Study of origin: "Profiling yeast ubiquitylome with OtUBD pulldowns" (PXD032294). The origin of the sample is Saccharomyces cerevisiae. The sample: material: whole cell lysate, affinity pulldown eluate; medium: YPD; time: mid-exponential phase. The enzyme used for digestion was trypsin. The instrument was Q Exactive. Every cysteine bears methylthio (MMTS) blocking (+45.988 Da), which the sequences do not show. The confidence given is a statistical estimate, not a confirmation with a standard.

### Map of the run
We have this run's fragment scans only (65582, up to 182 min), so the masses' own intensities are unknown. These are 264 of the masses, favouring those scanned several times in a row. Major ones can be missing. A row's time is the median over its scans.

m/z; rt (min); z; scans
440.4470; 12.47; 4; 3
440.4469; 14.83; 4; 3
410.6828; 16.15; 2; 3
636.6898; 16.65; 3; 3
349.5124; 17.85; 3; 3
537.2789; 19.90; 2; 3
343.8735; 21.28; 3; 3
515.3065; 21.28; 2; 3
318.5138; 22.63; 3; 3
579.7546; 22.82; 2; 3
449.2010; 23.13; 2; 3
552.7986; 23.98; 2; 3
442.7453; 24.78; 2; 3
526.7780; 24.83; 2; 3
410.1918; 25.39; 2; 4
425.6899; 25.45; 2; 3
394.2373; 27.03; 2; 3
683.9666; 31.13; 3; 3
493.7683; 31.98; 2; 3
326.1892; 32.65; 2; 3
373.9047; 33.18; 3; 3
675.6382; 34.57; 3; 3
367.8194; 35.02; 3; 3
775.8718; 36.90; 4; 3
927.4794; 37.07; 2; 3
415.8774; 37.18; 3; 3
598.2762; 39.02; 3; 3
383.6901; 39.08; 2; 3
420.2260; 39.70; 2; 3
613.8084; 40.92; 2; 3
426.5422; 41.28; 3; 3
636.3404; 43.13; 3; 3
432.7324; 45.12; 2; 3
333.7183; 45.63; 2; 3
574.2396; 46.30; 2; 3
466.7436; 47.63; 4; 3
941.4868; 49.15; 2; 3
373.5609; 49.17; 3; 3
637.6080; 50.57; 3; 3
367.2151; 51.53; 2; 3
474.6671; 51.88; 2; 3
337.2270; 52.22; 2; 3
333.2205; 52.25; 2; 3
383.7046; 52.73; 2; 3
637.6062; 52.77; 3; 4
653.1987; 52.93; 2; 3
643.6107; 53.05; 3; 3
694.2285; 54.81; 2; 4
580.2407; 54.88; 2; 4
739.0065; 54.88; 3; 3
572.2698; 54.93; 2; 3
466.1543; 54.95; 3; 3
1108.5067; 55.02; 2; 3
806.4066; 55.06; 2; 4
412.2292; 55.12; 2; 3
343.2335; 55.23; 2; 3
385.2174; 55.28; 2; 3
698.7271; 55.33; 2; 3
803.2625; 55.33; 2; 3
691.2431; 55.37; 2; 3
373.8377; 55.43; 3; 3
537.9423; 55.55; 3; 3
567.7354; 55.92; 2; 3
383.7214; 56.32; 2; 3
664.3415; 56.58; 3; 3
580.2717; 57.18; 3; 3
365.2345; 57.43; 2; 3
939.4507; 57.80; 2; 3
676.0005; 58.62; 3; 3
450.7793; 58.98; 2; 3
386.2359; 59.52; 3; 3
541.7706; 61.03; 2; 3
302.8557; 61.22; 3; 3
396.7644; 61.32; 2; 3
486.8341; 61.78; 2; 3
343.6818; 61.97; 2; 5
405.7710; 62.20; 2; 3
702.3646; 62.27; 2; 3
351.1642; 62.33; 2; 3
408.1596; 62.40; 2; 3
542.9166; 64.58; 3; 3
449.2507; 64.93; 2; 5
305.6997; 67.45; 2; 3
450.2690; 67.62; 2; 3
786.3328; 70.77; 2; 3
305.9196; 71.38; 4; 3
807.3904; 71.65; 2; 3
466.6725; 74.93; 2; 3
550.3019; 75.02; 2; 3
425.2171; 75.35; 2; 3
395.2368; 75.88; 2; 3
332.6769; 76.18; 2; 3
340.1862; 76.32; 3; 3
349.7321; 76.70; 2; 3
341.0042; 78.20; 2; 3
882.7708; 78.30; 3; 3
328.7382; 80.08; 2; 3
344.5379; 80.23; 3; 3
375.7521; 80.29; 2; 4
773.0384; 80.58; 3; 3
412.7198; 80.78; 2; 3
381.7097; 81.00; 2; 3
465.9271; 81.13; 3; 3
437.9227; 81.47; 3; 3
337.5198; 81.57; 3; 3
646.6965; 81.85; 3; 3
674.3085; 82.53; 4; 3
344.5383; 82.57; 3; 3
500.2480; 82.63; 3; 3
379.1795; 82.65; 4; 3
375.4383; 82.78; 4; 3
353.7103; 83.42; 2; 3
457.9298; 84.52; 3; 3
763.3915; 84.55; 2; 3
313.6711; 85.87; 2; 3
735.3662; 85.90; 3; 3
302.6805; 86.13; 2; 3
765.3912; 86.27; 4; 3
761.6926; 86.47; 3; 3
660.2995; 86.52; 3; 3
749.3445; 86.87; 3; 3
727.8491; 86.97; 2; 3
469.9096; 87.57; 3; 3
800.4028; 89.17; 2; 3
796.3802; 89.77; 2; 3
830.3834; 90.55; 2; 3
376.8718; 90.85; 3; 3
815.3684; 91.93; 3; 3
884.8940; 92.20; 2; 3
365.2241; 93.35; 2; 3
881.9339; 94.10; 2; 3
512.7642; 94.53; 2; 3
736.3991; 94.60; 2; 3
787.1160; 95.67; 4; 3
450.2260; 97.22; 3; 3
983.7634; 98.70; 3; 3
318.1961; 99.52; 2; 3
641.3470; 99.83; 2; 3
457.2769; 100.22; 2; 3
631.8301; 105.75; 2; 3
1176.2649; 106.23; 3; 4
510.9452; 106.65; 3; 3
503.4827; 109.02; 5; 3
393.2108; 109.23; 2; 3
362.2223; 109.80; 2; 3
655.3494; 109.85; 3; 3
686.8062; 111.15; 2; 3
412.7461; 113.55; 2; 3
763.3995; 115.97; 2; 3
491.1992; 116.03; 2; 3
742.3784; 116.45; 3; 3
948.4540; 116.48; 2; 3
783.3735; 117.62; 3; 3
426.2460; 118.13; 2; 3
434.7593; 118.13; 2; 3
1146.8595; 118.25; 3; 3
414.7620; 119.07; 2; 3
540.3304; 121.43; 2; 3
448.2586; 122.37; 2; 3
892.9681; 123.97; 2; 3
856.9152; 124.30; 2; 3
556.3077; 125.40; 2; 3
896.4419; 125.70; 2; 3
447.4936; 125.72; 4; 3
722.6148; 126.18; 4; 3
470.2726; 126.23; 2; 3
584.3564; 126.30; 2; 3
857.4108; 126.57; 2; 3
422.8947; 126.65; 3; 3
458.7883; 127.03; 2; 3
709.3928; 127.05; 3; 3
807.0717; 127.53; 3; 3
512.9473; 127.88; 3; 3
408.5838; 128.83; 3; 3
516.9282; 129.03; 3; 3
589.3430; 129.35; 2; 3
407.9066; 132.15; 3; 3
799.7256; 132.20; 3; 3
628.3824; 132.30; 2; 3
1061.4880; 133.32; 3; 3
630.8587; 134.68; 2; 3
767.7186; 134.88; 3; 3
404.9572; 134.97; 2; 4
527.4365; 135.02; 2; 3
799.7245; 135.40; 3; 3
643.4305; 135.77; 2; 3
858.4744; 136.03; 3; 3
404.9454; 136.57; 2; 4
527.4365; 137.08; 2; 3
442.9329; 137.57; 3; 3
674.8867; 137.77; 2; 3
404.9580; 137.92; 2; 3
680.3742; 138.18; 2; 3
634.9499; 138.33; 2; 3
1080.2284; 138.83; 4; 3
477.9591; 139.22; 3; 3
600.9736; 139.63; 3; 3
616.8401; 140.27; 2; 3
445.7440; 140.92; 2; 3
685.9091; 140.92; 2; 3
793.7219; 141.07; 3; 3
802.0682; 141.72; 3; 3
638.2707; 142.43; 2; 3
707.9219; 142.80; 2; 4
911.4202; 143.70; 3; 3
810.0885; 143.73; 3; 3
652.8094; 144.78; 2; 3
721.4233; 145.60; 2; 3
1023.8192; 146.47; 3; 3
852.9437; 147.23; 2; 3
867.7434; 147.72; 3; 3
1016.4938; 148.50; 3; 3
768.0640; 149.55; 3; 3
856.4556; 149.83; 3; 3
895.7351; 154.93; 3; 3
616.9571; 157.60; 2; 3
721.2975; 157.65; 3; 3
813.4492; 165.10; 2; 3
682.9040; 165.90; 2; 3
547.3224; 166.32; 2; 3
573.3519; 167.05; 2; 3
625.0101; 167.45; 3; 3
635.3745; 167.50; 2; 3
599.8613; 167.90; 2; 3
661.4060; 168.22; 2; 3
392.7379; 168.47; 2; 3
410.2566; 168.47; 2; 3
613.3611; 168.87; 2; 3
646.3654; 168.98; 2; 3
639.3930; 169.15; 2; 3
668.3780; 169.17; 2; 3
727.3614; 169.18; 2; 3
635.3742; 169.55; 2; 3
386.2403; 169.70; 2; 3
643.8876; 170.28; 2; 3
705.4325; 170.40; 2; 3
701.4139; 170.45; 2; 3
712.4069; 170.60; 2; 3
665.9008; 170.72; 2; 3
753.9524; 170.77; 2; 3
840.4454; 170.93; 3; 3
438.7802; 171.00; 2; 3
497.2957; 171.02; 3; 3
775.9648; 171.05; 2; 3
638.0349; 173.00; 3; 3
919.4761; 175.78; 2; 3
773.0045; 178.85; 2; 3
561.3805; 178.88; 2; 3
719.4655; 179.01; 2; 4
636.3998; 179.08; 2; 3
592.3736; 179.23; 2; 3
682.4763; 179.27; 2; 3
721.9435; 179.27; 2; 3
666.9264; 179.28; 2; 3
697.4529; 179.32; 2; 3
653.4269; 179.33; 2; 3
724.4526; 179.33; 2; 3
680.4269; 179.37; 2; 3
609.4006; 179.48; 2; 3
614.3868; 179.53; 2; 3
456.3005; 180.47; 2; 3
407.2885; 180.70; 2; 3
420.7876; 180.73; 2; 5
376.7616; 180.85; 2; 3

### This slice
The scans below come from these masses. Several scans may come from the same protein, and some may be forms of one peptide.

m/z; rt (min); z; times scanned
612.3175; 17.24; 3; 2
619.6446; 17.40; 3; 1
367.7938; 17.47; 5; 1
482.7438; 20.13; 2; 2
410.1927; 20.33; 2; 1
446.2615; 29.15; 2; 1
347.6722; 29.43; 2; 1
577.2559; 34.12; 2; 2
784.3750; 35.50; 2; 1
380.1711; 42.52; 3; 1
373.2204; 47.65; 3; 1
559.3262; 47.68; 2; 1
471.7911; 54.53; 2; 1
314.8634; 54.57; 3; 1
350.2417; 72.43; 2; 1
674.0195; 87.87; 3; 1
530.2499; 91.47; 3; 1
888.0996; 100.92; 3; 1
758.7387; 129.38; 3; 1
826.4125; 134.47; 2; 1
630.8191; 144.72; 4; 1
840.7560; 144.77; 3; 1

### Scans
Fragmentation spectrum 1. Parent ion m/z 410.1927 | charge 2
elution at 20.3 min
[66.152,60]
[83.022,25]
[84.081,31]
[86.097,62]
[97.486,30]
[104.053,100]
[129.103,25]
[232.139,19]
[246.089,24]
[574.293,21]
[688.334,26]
Fragment matches:
  104.053 imm(M)
  688.334 y6
  246.089 b2
  574.293 y5
  232.139 y2
Assignment: MNNVEGR - 0.98
Protein: Large subunit GTPase 1 (LSG1, P53145)

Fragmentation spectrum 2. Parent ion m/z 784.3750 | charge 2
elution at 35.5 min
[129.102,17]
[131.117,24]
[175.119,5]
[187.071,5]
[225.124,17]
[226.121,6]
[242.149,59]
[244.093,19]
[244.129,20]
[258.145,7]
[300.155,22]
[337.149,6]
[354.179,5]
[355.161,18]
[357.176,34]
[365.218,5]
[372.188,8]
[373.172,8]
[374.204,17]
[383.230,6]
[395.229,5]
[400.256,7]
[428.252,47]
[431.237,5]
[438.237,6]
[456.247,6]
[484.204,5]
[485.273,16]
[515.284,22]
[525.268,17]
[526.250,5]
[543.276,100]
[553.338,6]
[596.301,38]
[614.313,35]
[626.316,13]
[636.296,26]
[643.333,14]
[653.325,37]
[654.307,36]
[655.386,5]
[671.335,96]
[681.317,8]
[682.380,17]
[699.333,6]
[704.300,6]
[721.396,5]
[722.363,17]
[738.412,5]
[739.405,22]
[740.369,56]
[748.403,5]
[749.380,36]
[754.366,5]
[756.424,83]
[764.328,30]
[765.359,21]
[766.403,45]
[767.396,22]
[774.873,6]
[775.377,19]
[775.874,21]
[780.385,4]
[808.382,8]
Fragment matches: none
Assignment: no reliable match

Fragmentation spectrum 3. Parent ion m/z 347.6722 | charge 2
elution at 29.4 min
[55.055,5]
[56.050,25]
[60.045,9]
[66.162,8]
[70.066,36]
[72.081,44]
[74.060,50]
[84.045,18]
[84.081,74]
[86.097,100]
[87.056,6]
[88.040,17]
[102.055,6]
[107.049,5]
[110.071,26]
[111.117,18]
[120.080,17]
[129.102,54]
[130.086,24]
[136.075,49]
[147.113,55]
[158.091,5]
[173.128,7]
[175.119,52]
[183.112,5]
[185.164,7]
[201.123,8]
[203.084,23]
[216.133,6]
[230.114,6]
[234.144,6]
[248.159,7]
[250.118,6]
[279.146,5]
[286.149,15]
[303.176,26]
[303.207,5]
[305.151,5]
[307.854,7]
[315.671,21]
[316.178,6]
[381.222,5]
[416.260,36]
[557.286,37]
Fragment matches: none
Assignment: unidentified

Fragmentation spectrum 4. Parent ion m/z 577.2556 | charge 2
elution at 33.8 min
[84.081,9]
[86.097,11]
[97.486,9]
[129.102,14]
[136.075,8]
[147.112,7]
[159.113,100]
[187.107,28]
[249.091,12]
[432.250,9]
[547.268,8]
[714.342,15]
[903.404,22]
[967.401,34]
Fragment matches:
  159.113 a2
  967.401 y9
  187.107 b2
  903.404 y9-CH4SO
  129.102 y1-H2O
  84.081 imm(K-NH3)
  547.268 y5
  147.112 y1
Assignment: SVDSAM(+15.99)DAVDK - 0.90
Protein: Elongation factor 1-gamma 1 (CAM1, P29547)

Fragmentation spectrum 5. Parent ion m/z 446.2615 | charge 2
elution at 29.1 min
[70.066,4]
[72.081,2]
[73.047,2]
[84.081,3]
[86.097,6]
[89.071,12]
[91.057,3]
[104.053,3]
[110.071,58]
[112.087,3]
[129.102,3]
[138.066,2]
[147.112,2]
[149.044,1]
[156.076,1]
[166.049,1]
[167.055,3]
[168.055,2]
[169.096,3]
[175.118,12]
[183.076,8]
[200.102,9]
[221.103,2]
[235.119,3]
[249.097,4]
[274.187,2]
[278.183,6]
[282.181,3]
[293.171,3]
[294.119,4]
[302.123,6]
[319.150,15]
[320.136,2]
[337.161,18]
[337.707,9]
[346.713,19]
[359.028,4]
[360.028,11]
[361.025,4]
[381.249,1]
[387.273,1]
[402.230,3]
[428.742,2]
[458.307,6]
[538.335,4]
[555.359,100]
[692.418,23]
Fragment matches:
  555.359 y5
  110.071 imm(H)
  692.418 y6
  346.713 y6(2+)
  337.161 b3
  319.150 b3-H2O
  175.118 y1
  200.102 b2
  183.076 b2-NH3
  278.183 y5(2+)
  86.097 imm(L/I)
  458.307 y4
  70.066 imm(P)
  538.335 y5-NH3
  235.119 internal-HP
  169.096 internal-PA
  282.181 internal-PAI
  112.087 imm(R-NH3)
  402.230 y7-NH3(2+)
  320.136 b3-NH3
  72.081 imm(V)
  274.187 y2
  387.273 y3
  381.249 internal-PAIV
Assignment: AQHPAIVR - 0.99
Protein: Elongation factor 1-gamma 1 (CAM1, P29547)

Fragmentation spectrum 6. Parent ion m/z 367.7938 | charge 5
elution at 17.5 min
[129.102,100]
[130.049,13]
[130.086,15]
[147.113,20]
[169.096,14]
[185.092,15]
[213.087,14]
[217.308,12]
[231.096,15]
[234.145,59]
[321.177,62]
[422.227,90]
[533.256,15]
Fragment matches:
  129.102 b2(2+)
  422.227 y4
  321.177 y3
  234.145 y2
  147.113 y1
  231.096 internal-TE
  533.256 y5-H2O
  130.086 y1-NH3
  169.096 internal-PA
  213.087 internal-TE-H2O
Assignment: KKEEAKPAATETETSSK - 0.90
Protein: Elongation factor 1-gamma 1 (CAM1, P29547)

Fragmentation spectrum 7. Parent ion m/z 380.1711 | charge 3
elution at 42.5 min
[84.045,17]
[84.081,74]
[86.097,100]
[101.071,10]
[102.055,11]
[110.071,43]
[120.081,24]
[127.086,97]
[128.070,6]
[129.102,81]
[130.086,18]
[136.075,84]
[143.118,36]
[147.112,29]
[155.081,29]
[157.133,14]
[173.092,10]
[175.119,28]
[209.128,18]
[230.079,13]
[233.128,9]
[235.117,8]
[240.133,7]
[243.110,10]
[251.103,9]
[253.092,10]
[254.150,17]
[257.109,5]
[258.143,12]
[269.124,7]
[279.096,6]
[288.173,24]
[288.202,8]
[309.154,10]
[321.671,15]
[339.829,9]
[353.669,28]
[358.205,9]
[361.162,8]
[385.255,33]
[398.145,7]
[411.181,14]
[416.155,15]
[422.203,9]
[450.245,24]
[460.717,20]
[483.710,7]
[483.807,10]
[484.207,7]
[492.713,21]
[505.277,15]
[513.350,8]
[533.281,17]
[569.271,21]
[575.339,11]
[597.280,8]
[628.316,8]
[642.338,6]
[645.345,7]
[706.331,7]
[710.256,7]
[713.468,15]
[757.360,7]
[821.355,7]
Fragment matches:
  127.086 a2
  136.075 imm(Y)
  129.102 y1-H2O
  84.081 imm(K-NH3)
  110.071 imm(H)
  155.081 b2
  147.112 y1
  353.669 y5(2+)
  120.081 imm(F)
  492.713 y7(2+)
  569.271 y4
  460.717 y7-CH4SO(2+)
  130.086 y1-NH3
  84.045 imm(Q-NH3)
  321.671 y5-CH4SO(2+)
  416.155 internal-YDH
  505.277 y4-CH4SO
  411.181 y6(2+)
  258.143 y2-NH3
  101.071 imm(Q)
  422.203 y3
  358.205 y3-CH4SO
  361.162 y8(3+)
  757.360 y6-CH4SO
  706.331 y5
  484.207 y7-NH3(2+)
  821.355 y6
  483.710 y7-H2O(2+)
Assignment: GPYDHFM(+15.99)QK - 0.99
Protein: Glutamine--fructose-6-phosphate aminotransferase [isomerizing] (GFA1, P14742)

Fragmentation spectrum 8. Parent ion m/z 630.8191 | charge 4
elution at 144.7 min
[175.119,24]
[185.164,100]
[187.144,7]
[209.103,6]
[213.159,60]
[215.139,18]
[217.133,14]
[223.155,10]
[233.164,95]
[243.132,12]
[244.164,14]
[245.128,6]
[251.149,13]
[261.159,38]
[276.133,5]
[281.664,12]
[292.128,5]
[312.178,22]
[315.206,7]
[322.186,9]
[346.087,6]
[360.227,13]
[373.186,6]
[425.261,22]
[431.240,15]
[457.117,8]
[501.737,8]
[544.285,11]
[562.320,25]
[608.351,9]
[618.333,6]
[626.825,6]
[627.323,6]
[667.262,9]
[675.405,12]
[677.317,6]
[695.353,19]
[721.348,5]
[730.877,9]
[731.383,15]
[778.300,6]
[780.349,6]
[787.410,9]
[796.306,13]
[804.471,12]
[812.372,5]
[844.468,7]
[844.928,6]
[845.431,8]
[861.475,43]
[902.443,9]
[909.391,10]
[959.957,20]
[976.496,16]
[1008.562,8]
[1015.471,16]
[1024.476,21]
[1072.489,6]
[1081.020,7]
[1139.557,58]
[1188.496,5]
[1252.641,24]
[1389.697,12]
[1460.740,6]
Fragment matches:
  185.164 a2
  233.164 internal-LF-CO
  213.159 b2
  1139.557 y9
  861.475 y7
  261.159 internal-LF
  562.320 y4
  1252.641 y10
  175.119 y1
  312.178 y2
  425.261 y3
  1024.476 y17(2+)
  959.957 y16(2+)
  695.353 y11(2+)
  215.139 internal-LE-CO
  1015.471 y17-H2O(2+)
  976.496 y8
  431.240 y7(2+)
  731.383 y12(2+)+i
  360.227 b3
  251.149 internal-HI
  243.132 internal-LE
  1389.697 y11
  281.664 y4(2+)
  675.405 y5
  223.155 internal-HI-CO
  787.410 y13(2+)
  730.877 y12(2+)
  902.443 y15(2+)
  322.186 internal-LAH
  845.431 y14(2+)+i
  1081.020 y18(2+)
  627.323 y10(2+)+i
  844.928 y14(2+)
  209.103 internal-AH
  626.825 y10(2+)
  1460.740 y12
  346.087 internal-DDD
Assignment: VLFLEDDDLAHIYDGELHIHR - 0.99
Protein: Glutamine--fructose-6-phosphate aminotransferase [isomerizing] (GFA1, P14742)

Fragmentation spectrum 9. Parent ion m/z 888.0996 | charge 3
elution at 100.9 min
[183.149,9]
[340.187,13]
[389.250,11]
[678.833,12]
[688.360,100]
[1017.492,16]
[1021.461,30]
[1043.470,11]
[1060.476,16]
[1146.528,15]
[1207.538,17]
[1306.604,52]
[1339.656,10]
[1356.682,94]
Fragment matches:
  688.360 y6
  1356.682 y12
  1306.604 b12
  1207.538 b11
  1017.492 y9
  1060.476 b10
  1146.528 y10
  340.187 internal-PLE
  678.833 y12(2+)
  1043.470 b10-NH3
  389.250 y3
  1339.656 y12-NH3
Assignment: KTPGDEETTTFVPLENSQPSDTIR - 0.90
Protein: Suppressor of mar1-1 protein (SUM1, P46676)

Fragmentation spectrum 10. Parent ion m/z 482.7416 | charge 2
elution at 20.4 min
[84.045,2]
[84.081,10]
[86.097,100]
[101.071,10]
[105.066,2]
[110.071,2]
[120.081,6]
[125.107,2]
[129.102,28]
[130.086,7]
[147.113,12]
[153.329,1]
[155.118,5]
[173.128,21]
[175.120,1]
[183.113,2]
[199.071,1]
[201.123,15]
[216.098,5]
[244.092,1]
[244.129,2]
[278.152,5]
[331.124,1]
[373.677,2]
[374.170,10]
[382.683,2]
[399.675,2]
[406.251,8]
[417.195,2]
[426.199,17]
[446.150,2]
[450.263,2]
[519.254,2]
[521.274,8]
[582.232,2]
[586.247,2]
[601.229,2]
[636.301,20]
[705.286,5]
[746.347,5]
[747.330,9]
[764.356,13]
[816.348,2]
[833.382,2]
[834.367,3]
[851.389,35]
Fragment matches:
  86.097 imm(L/I)
  851.389 y7
  129.102 y1-H2O
  173.128 a2
  636.301 y5
  426.199 y7(2+)
  201.123 b2
  764.356 y6
  147.113 y1
  101.071 imm(Q)
  84.081 imm(K-NH3)
  374.170 y6-NH3(2+)
  747.330 y6-NH3
  406.251 y3
  521.274 y4
  130.086 y1-NH3
  746.347 y6-H2O
  278.152 y2
  216.098 internal-SQ
  834.367 y7-NH3
  373.677 y6-H2O(2+)
  84.045 imm(Q-NH3)
  446.150 internal-SQDD
  417.195 y7-H2O(2+)
  382.683 y6(2+)
  833.382 y7-H2O
  244.129 internal-DK
  183.113 b2-H2O
  244.092 internal-QD
  331.124 internal-SQD
Assignment: LSQDDKMK - 0.99
Protein: Elongation factor 1-gamma 1 (CAM1, P29547)

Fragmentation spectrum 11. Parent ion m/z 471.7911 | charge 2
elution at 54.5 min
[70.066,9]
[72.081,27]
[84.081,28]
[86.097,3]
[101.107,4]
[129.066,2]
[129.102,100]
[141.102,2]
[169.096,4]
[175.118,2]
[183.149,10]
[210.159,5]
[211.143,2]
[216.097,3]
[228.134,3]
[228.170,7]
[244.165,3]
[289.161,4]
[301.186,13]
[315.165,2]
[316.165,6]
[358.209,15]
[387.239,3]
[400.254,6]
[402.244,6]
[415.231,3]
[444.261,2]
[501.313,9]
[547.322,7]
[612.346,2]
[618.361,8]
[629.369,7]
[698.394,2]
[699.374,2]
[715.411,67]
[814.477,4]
Fragment matches:
  129.102 y1-H2O
  715.411 y7
  84.081 imm(K-NH3)
  72.081 imm(V)
  358.209 y7(2+)
  301.186 y3
  70.066 imm(P)
  618.361 y6
  228.170 b2
  547.322 y5
  400.254 y4
  316.165 internal-PAF
  210.159 b2-H2O
  169.096 internal-PA
  814.477 y8
  101.107 a1
  244.165 y2
  415.231 internal-VPAF
  211.143 b2-NH3
  141.102 internal-PA-CO
Assignment: KVPAFVGPK - 0.99
Protein: Elongation factor 1-gamma 1 (CAM1, P29547)
Probable co-eluting peptide: AGVSQVLNR [z=2] - b2 129.066, y1 175.118, b3 228.134, y2 289.161, b4 315.165, y3 402.244, y4 501.313, y5 629.369

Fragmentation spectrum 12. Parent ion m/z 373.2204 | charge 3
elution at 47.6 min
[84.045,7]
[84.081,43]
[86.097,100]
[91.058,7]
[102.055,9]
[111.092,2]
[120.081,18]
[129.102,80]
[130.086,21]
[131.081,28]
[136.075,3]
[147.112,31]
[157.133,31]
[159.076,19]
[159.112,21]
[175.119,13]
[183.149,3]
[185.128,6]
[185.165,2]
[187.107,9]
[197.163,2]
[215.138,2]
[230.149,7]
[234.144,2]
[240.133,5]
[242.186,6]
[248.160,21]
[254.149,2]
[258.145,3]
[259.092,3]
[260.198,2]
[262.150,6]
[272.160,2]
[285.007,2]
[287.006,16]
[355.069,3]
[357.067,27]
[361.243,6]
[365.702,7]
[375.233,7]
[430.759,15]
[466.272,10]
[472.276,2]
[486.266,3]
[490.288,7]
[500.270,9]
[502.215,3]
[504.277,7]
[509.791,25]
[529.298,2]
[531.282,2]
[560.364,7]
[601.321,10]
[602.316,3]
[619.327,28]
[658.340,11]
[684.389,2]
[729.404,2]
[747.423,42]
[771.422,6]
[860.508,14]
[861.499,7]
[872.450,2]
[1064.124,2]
Fragment matches:
  86.097 imm(L/I)
  129.102 y1-H2O
  84.081 imm(K-NH3)
  747.423 y6
  157.133 internal-AL-CO
  147.112 y1
  619.327 y5
  131.081 internal-SA-CO
  509.791 y9(2+)
  130.086 y1-NH3
  159.112 a2
  248.160 y2
  159.076 internal-SA
  430.759 y7(2+)
  860.508 y7
  466.272 y8(2+)
  601.321 y5-H2O
  187.107 b2
  500.270 internal-LKEE
  102.055 imm(E)
  84.045 imm(E-H2O)
  365.702 y6-NH3(2+)
  490.288 y4
  230.149 a3
  242.186 internal-LK
  361.243 y3
  185.128 internal-AL
  240.133 b3-H2O
  259.092 internal-EE
  258.145 b3
  215.138 internal-IT
  472.276 y4-H2O
  272.160 internal-SAL
  729.404 y6-H2O
  254.149 internal-SAL-H2O
Assignment: VSALKEEITK - 0.99
Protein: Glutamine--fructose-6-phosphate aminotransferase [isomerizing] (GFA1, P14742)

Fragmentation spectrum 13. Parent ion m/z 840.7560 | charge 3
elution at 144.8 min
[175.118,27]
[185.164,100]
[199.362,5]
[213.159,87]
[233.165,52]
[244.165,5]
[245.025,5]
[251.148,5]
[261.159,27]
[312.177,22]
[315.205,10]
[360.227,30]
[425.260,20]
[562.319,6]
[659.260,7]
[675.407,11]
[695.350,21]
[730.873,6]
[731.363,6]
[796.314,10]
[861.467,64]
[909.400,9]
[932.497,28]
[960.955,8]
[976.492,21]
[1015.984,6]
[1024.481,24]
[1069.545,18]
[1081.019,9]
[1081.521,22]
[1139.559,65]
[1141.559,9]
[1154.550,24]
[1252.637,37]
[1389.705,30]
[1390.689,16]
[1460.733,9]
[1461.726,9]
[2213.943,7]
The same neutral mass as scan 8, at another charge and at about the same time. Recurring here: that scan's y9, y10, y11, y11(2+), y12, y12(2+), y17(2+) and y18(2+).
Fragment matches:
  185.164 a2
  213.159 b2
  1139.559 y9
  861.467 y7
  233.165 internal-LF-CO
  1252.637 y10
  360.227 b3
  1389.705 y11
  175.118 y1
  261.159 internal-LF
  1154.550 y19(2+)
  1024.481 y17(2+)
  312.177 y2
  1081.521 y18(2+)+i
  976.492 y8
  695.350 y11(2+)
  425.260 y3
  675.407 y5
  1461.726 y12+i
  1081.019 y18(2+)
  1460.733 y12
  730.873 y12(2+)
  562.319 y4
  251.148 internal-HI
Assignment: VLFLEDDDLAHIYDGELHIHR - 0.99
Protein: Glutamine--fructose-6-phosphate aminotransferase [isomerizing] (GFA1, P14742)

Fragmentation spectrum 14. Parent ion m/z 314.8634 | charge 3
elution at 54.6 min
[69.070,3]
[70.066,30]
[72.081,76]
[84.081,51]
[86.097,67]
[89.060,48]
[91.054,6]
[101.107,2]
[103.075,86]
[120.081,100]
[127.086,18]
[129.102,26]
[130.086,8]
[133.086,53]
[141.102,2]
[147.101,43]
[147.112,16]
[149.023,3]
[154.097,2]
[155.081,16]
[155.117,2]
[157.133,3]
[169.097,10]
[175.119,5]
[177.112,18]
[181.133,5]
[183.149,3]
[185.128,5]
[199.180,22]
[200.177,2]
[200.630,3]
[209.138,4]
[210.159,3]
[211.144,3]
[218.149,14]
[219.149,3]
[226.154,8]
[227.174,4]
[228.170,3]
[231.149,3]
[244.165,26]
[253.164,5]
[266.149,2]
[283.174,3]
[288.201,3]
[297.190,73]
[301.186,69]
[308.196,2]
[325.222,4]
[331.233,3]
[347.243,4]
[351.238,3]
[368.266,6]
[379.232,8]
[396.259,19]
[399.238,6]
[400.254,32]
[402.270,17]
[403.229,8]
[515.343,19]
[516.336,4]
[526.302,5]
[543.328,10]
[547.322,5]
The same neutral mass as scan 11, at another charge and at about the same time. Shared peaks include scan 11's b2, y2, y3, y4 and y5.
Fragment matches:
  120.081 imm(F)
  72.081 imm(V)
  301.186 y3
  84.081 imm(K-NH3)
  400.254 y4
  70.066 imm(P)
  129.102 y1-H2O
  244.165 y2
  396.259 b4
  147.112 y1
  543.328 b5
  379.232 b4-NH3
  130.086 y1-NH3
  226.154 y2-H2O
  368.266 a4
  547.322 y5
  526.302 b5-NH3
  325.222 b3
  200.630 y4(2+)
  228.170 b2
  210.159 b2-H2O
  283.174 y3-H2O
  211.144 b2-NH3
  200.177 a2
  308.196 b3-NH3
  101.107 a1
Assignment: KVPAFVGPK - 0.99
Protein: Elongation factor 1-gamma 1 (CAM1, P29547)

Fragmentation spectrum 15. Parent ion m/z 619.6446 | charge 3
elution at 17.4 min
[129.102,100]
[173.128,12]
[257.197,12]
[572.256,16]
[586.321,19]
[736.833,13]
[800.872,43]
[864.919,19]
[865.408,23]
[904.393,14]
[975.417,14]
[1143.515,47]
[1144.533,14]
Fragment matches:
  129.102 b2(2+)
  1143.515 y11
  800.872 y15(2+)
  586.321 b5
  864.919 y16(2+)
  572.256 y11(2+)
  904.393 y8
  975.417 y9
  257.197 b2
Assignment: KKEEAKPAATETETSSK, carrying a sodium ion in place of a proton (+21.982 Da) at an undetermined site - 0.40; or something else - 0.60
Protein: Elongation factor 1-gamma 1 (CAM1, P29547), if the peptide is right

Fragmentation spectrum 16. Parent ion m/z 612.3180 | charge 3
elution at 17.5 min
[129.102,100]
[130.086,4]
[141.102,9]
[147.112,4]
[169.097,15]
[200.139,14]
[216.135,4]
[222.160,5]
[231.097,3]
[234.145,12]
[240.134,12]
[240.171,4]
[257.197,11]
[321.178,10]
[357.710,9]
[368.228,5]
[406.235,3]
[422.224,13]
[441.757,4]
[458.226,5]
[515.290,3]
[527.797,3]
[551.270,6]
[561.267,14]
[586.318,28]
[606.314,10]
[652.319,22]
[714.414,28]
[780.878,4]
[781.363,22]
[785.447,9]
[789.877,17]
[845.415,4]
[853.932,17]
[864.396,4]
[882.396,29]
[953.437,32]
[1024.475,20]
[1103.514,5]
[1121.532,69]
The same neutral mass as scan 6, at another charge and at about the same time. Shared peaks include that scan's b2(2+), y1, y2, y3 and y4.
Fragment matches:
  129.102 b2(2+)
  1121.532 y11
  953.437 y9
  882.396 y8
  586.318 b5
  714.414 b6
  652.319 y6
  781.363 y7
  1024.475 y10
  789.877 y15(2+)
  853.932 y16(2+)
  169.097 internal-PA
  561.267 y11(2+)
  200.139 internal-AK
  422.224 y4
  234.145 y2
  240.134 internal-PAA
  257.197 b2
  321.178 y3
  606.314 p-H2O(3+)
  141.102 internal-PA-CO
  357.710 b6(2+)
  551.270 y5
  368.228 b3-H2O
  1103.514 y11-H2O
  458.226 internal-KEEA
  441.757 b8(2+)
  147.112 y1
  780.878 y15-H2O(2+)
  864.396 y8-H2O
  130.086 y1-NH3
  240.171 b2-NH3
  845.415 y16-NH3(2+)
  216.135 y2-H2O
  406.235 b7(2+)
  515.290 b4
  231.097 internal-TE
  527.797 b10(2+)
Assignment: KKEEAKPAATETETSSK - 0.99
Protein: Elongation factor 1-gamma 1 (CAM1, P29547)

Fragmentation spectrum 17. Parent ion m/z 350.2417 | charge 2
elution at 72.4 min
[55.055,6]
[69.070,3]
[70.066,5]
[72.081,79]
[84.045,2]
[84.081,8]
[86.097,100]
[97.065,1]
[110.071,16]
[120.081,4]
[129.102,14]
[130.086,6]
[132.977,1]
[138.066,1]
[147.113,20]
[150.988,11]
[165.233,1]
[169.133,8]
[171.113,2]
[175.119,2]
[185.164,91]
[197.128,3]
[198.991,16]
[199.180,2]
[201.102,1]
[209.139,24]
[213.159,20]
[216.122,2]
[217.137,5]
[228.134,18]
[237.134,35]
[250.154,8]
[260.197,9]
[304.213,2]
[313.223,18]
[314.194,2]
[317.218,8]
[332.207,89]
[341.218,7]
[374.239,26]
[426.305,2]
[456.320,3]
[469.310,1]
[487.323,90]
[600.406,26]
Fragment matches:
  86.097 imm(L/I)
  185.164 a2
  487.323 y5
  72.081 imm(V)
  374.239 y4
  600.406 y6
  147.113 y1
  213.159 b2
  228.134 internal-LGG
  129.102 y1-H2O
  260.197 y2
  84.081 imm(K-NH3)
  317.218 y3
  341.218 internal-ILGG
  130.086 y1-NH3
  171.113 internal-LG
Assignment: VILGGLK - 0.99
Protein: Glutamine--fructose-6-phosphate aminotransferase [isomerizing] (GFA1, P14742)

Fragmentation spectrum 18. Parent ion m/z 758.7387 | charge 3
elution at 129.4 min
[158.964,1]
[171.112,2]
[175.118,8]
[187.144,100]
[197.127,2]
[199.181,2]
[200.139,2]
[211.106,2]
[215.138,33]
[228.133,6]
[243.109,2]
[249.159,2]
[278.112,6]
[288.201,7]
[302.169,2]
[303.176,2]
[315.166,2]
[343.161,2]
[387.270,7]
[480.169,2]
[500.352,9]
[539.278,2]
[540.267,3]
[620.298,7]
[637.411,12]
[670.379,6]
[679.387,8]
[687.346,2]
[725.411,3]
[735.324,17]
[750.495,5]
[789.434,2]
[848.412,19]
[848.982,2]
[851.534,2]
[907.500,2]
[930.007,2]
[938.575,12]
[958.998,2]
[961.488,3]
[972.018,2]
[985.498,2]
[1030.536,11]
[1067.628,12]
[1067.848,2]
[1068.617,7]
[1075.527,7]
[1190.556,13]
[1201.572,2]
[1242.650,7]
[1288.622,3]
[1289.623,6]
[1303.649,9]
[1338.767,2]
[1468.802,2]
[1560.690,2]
Fragment matches: none
Assignment: unassigned

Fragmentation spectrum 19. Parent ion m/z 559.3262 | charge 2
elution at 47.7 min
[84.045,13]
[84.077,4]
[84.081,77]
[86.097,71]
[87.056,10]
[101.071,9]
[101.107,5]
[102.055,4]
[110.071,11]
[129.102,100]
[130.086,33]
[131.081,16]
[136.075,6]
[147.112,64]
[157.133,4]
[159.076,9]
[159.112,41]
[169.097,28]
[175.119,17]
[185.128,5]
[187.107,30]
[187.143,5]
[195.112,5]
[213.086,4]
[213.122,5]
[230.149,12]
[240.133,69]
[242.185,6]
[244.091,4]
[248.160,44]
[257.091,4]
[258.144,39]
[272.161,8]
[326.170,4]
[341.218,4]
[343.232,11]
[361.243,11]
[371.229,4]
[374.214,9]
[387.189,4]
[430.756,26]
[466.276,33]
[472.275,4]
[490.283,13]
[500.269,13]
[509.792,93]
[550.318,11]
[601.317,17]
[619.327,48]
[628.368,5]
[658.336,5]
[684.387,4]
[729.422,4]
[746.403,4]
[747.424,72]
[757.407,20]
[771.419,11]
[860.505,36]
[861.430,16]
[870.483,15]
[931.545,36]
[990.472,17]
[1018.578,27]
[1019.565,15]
The same neutral mass as scan 12, in a different charge state and at about the same time. Recurring here: that scan's y3, y4, y5, y6, y7, y7(2+), y8(2+) and y9(2+).
Fragment matches:
  129.102 y1-H2O
  509.792 y9(2+)
  84.081 imm(K-NH3)
  747.424 y6
  86.097 imm(L/I)
  240.133 b3-H2O
  147.112 y1
  619.327 y5
  248.160 y2
  159.112 a2
  258.144 b3
  931.545 y8
  860.505 y7
  130.086 y1-NH3
  466.276 y8(2+)
  187.107 b2
  169.097 b2-H2O
  1018.578 y9
  430.756 y7(2+)
  757.407 b7
  601.317 y5-H2O
  131.081 internal-SA-CO
  870.483 b8
  500.269 internal-LKEE
  490.283 y4
  84.045 imm(E-H2O)
  230.149 a3
  550.318 p-H2O(2+)
  343.232 y3-H2O
  361.243 y3
  374.214 y6(2+)
  159.076 internal-SA
  272.161 internal-SAL
  242.185 internal-LK
  185.128 internal-AL
  101.107 imm(K)
  628.368 b6
  157.133 internal-AL-CO
  387.189 internal-KEE
  102.055 imm(E)
  371.229 b4
  472.275 y4-H2O
Assignment: VSALKEEITK - 0.99
Protein: Glutamine--fructose-6-phosphate aminotransferase [isomerizing] (GFA1, P14742)

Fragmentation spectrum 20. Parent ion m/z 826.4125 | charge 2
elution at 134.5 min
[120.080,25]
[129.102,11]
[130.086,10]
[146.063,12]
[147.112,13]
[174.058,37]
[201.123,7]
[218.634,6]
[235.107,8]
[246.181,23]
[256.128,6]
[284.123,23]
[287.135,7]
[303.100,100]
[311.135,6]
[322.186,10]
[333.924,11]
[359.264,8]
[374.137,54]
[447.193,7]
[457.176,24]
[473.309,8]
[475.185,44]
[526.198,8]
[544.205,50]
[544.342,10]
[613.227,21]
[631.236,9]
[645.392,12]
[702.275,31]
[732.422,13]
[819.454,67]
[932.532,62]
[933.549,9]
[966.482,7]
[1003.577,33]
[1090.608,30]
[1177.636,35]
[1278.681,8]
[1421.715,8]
Fragment matches:
  303.100 b2
  819.454 y8
  932.532 y9
  374.137 b3
  544.205 b5-H2O
  475.185 b4
  174.058 b1
  1177.636 y12
  1003.577 y10
  702.275 b7-H2O
  1090.608 y11
  457.176 b4-H2O
  246.181 y2
  732.422 y7
  147.112 y1
  146.063 a1
  645.392 y6
  129.102 y1-H2O
  130.086 y1-NH3
  544.342 y5
  631.236 b6-H2O
  1278.681 y13
  473.309 y4
  359.264 y3
  447.193 a4
  201.123 internal-LS
  287.135 internal-TAN
Assignment: (+42.01)-MEATSSALSSTANLVK - 0.99
Protein: Vacuolar amino acid transporter 7 (AVT7, P40501)

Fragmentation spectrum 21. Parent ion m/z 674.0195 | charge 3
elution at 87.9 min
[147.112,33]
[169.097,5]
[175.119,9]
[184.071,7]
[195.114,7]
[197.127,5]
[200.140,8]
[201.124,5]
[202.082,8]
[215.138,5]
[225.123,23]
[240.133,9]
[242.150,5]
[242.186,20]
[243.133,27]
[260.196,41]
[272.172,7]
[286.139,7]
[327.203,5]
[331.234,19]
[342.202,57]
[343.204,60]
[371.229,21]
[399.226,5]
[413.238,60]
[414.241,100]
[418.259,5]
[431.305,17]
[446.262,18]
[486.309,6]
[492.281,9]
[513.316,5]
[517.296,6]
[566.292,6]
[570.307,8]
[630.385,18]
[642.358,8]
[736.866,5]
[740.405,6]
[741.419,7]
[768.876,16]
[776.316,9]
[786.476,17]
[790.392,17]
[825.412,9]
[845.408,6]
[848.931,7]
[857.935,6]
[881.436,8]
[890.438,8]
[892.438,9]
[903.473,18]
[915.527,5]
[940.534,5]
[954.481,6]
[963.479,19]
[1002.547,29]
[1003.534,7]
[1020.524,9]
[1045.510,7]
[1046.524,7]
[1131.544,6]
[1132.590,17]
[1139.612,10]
Fragment matches:
  260.196 y2
  147.112 y1
  1002.547 y10
  371.229 b3
  242.186 b2
  446.262 y4
  630.385 y6
  786.476 y8
  768.876 y14(2+)
  1139.612 y11
  825.412 y15(2+)
  881.436 b7
  570.307 y11(2+)
  286.139 internal-EGV
  517.296 y5
  915.527 y9
  399.226 internal-EGVL
  242.150 internal-LAG
Assignment: IKEISYM(+15.99)HSEGVLAGELK - 0.99
Protein: Glutamine--fructose-6-phosphate aminotransferase [isomerizing] (GFA1, P14742)

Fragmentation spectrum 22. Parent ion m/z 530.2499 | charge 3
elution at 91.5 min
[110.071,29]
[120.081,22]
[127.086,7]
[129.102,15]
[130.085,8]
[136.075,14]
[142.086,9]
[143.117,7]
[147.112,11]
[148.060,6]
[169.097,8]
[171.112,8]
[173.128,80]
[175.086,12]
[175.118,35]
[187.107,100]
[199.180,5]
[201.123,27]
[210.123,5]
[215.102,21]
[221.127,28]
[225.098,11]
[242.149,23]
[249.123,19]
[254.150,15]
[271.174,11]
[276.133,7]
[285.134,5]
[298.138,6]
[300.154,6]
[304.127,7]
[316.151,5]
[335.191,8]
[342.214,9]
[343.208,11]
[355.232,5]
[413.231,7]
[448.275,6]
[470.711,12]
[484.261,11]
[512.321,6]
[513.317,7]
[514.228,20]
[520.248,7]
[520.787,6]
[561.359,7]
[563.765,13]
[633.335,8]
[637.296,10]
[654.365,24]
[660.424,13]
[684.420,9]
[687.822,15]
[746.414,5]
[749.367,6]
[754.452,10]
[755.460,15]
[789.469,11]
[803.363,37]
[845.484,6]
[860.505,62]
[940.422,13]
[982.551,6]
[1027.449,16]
Fragment matches:
  187.107 a2
  803.363 y7
  175.118 y1
  110.071 imm(H)
  221.127 internal-TF-CO
  654.365 y6
  242.149 internal-GIA
  120.081 imm(F)
  215.102 b2
  514.228 y9(2+)
  249.123 internal-TF
  1027.449 y9
  687.822 y12(2+)
  940.422 y8
  563.765 y10(2+)
  470.711 y8(2+)
  484.261 y4
  225.098 internal-SH
  637.296 y11(2+)
  171.112 internal-GI
  143.117 internal-GI-CO
  298.138 b3-H2O
  316.151 b3
Assignment: DVTFVSHCGIAHTR - 0.99
Protein: Glutamine--fructose-6-phosphate aminotransferase [isomerizing] (GFA1, P14742)
Probable co-eluting peptide: TVAEVILSTK [z=2] - y1 147.112, b2 201.123, y3 335.191, y4 448.275, y5 561.359, y6 660.424, y7 789.469, y8 860.505

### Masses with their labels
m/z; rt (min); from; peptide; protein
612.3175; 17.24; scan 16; KKEEAKPAATETETSSK; CAM1
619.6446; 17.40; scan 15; KKEEAKPAATETETSSK, carrying a sodium ion in place of a proton (+21.982 Da) at an undetermined site (only a guess); CAM1, if the peptide is right
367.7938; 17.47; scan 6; KKEEAKPAATETETSSK; CAM1
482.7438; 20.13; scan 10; LSQDDKMK; CAM1
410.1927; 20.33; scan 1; MNNVEGR; LSG1
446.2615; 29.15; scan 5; AQHPAIVR; CAM1
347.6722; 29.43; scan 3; not assigned; -
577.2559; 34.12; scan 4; SVDSAM(+15.99)DAVDK; CAM1
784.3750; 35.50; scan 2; not assigned; -
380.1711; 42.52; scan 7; GPYDHFM(+15.99)QK; GFA1
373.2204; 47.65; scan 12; VSALKEEITK; GFA1
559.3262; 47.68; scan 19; VSALKEEITK; GFA1
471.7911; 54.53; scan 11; KVPAFVGPK; CAM1
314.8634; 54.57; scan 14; KVPAFVGPK; CAM1
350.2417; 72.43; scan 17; VILGGLK; GFA1
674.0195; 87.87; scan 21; IKEISYM(+15.99)HSEGVLAGELK; GFA1
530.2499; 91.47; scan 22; DVTFVSHCGIAHTR; GFA1
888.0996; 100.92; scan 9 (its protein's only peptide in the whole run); KTPGDEETTTFVPLENSQPSDTIR; SUM1 (rests on one peptide)
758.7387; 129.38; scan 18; not assigned; -
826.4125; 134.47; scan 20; (+42.01)-MEATSSALSSTANLVK; AVT7
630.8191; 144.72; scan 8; VLFLEDDDLAHIYDGELHIHR; GFA1
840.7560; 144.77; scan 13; VLFLEDDDLAHIYDGELHIHR; GFA1

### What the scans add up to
- Scans 4, 5, 6, 10, 11, 14 and 16: 5 peptides of Elongation factor 1-gamma 1 (CAM1, P29547). These scans cover residues 48-56, 73-80, 128-138, 183-190 and 236-252 of its 415 residues. Scan 15 may belong here too.
- Scans 7, 8, 12, 13, 17, 19, 21 and 22: 6 peptides of Glutamine--fructose-6-phosphate aminotransferase [isomerizing] (GFA1, P14742). These scans cover residues 59-68, 74-87, 304-324, 350-358, 382-388 and 591-608 of its 717 residues.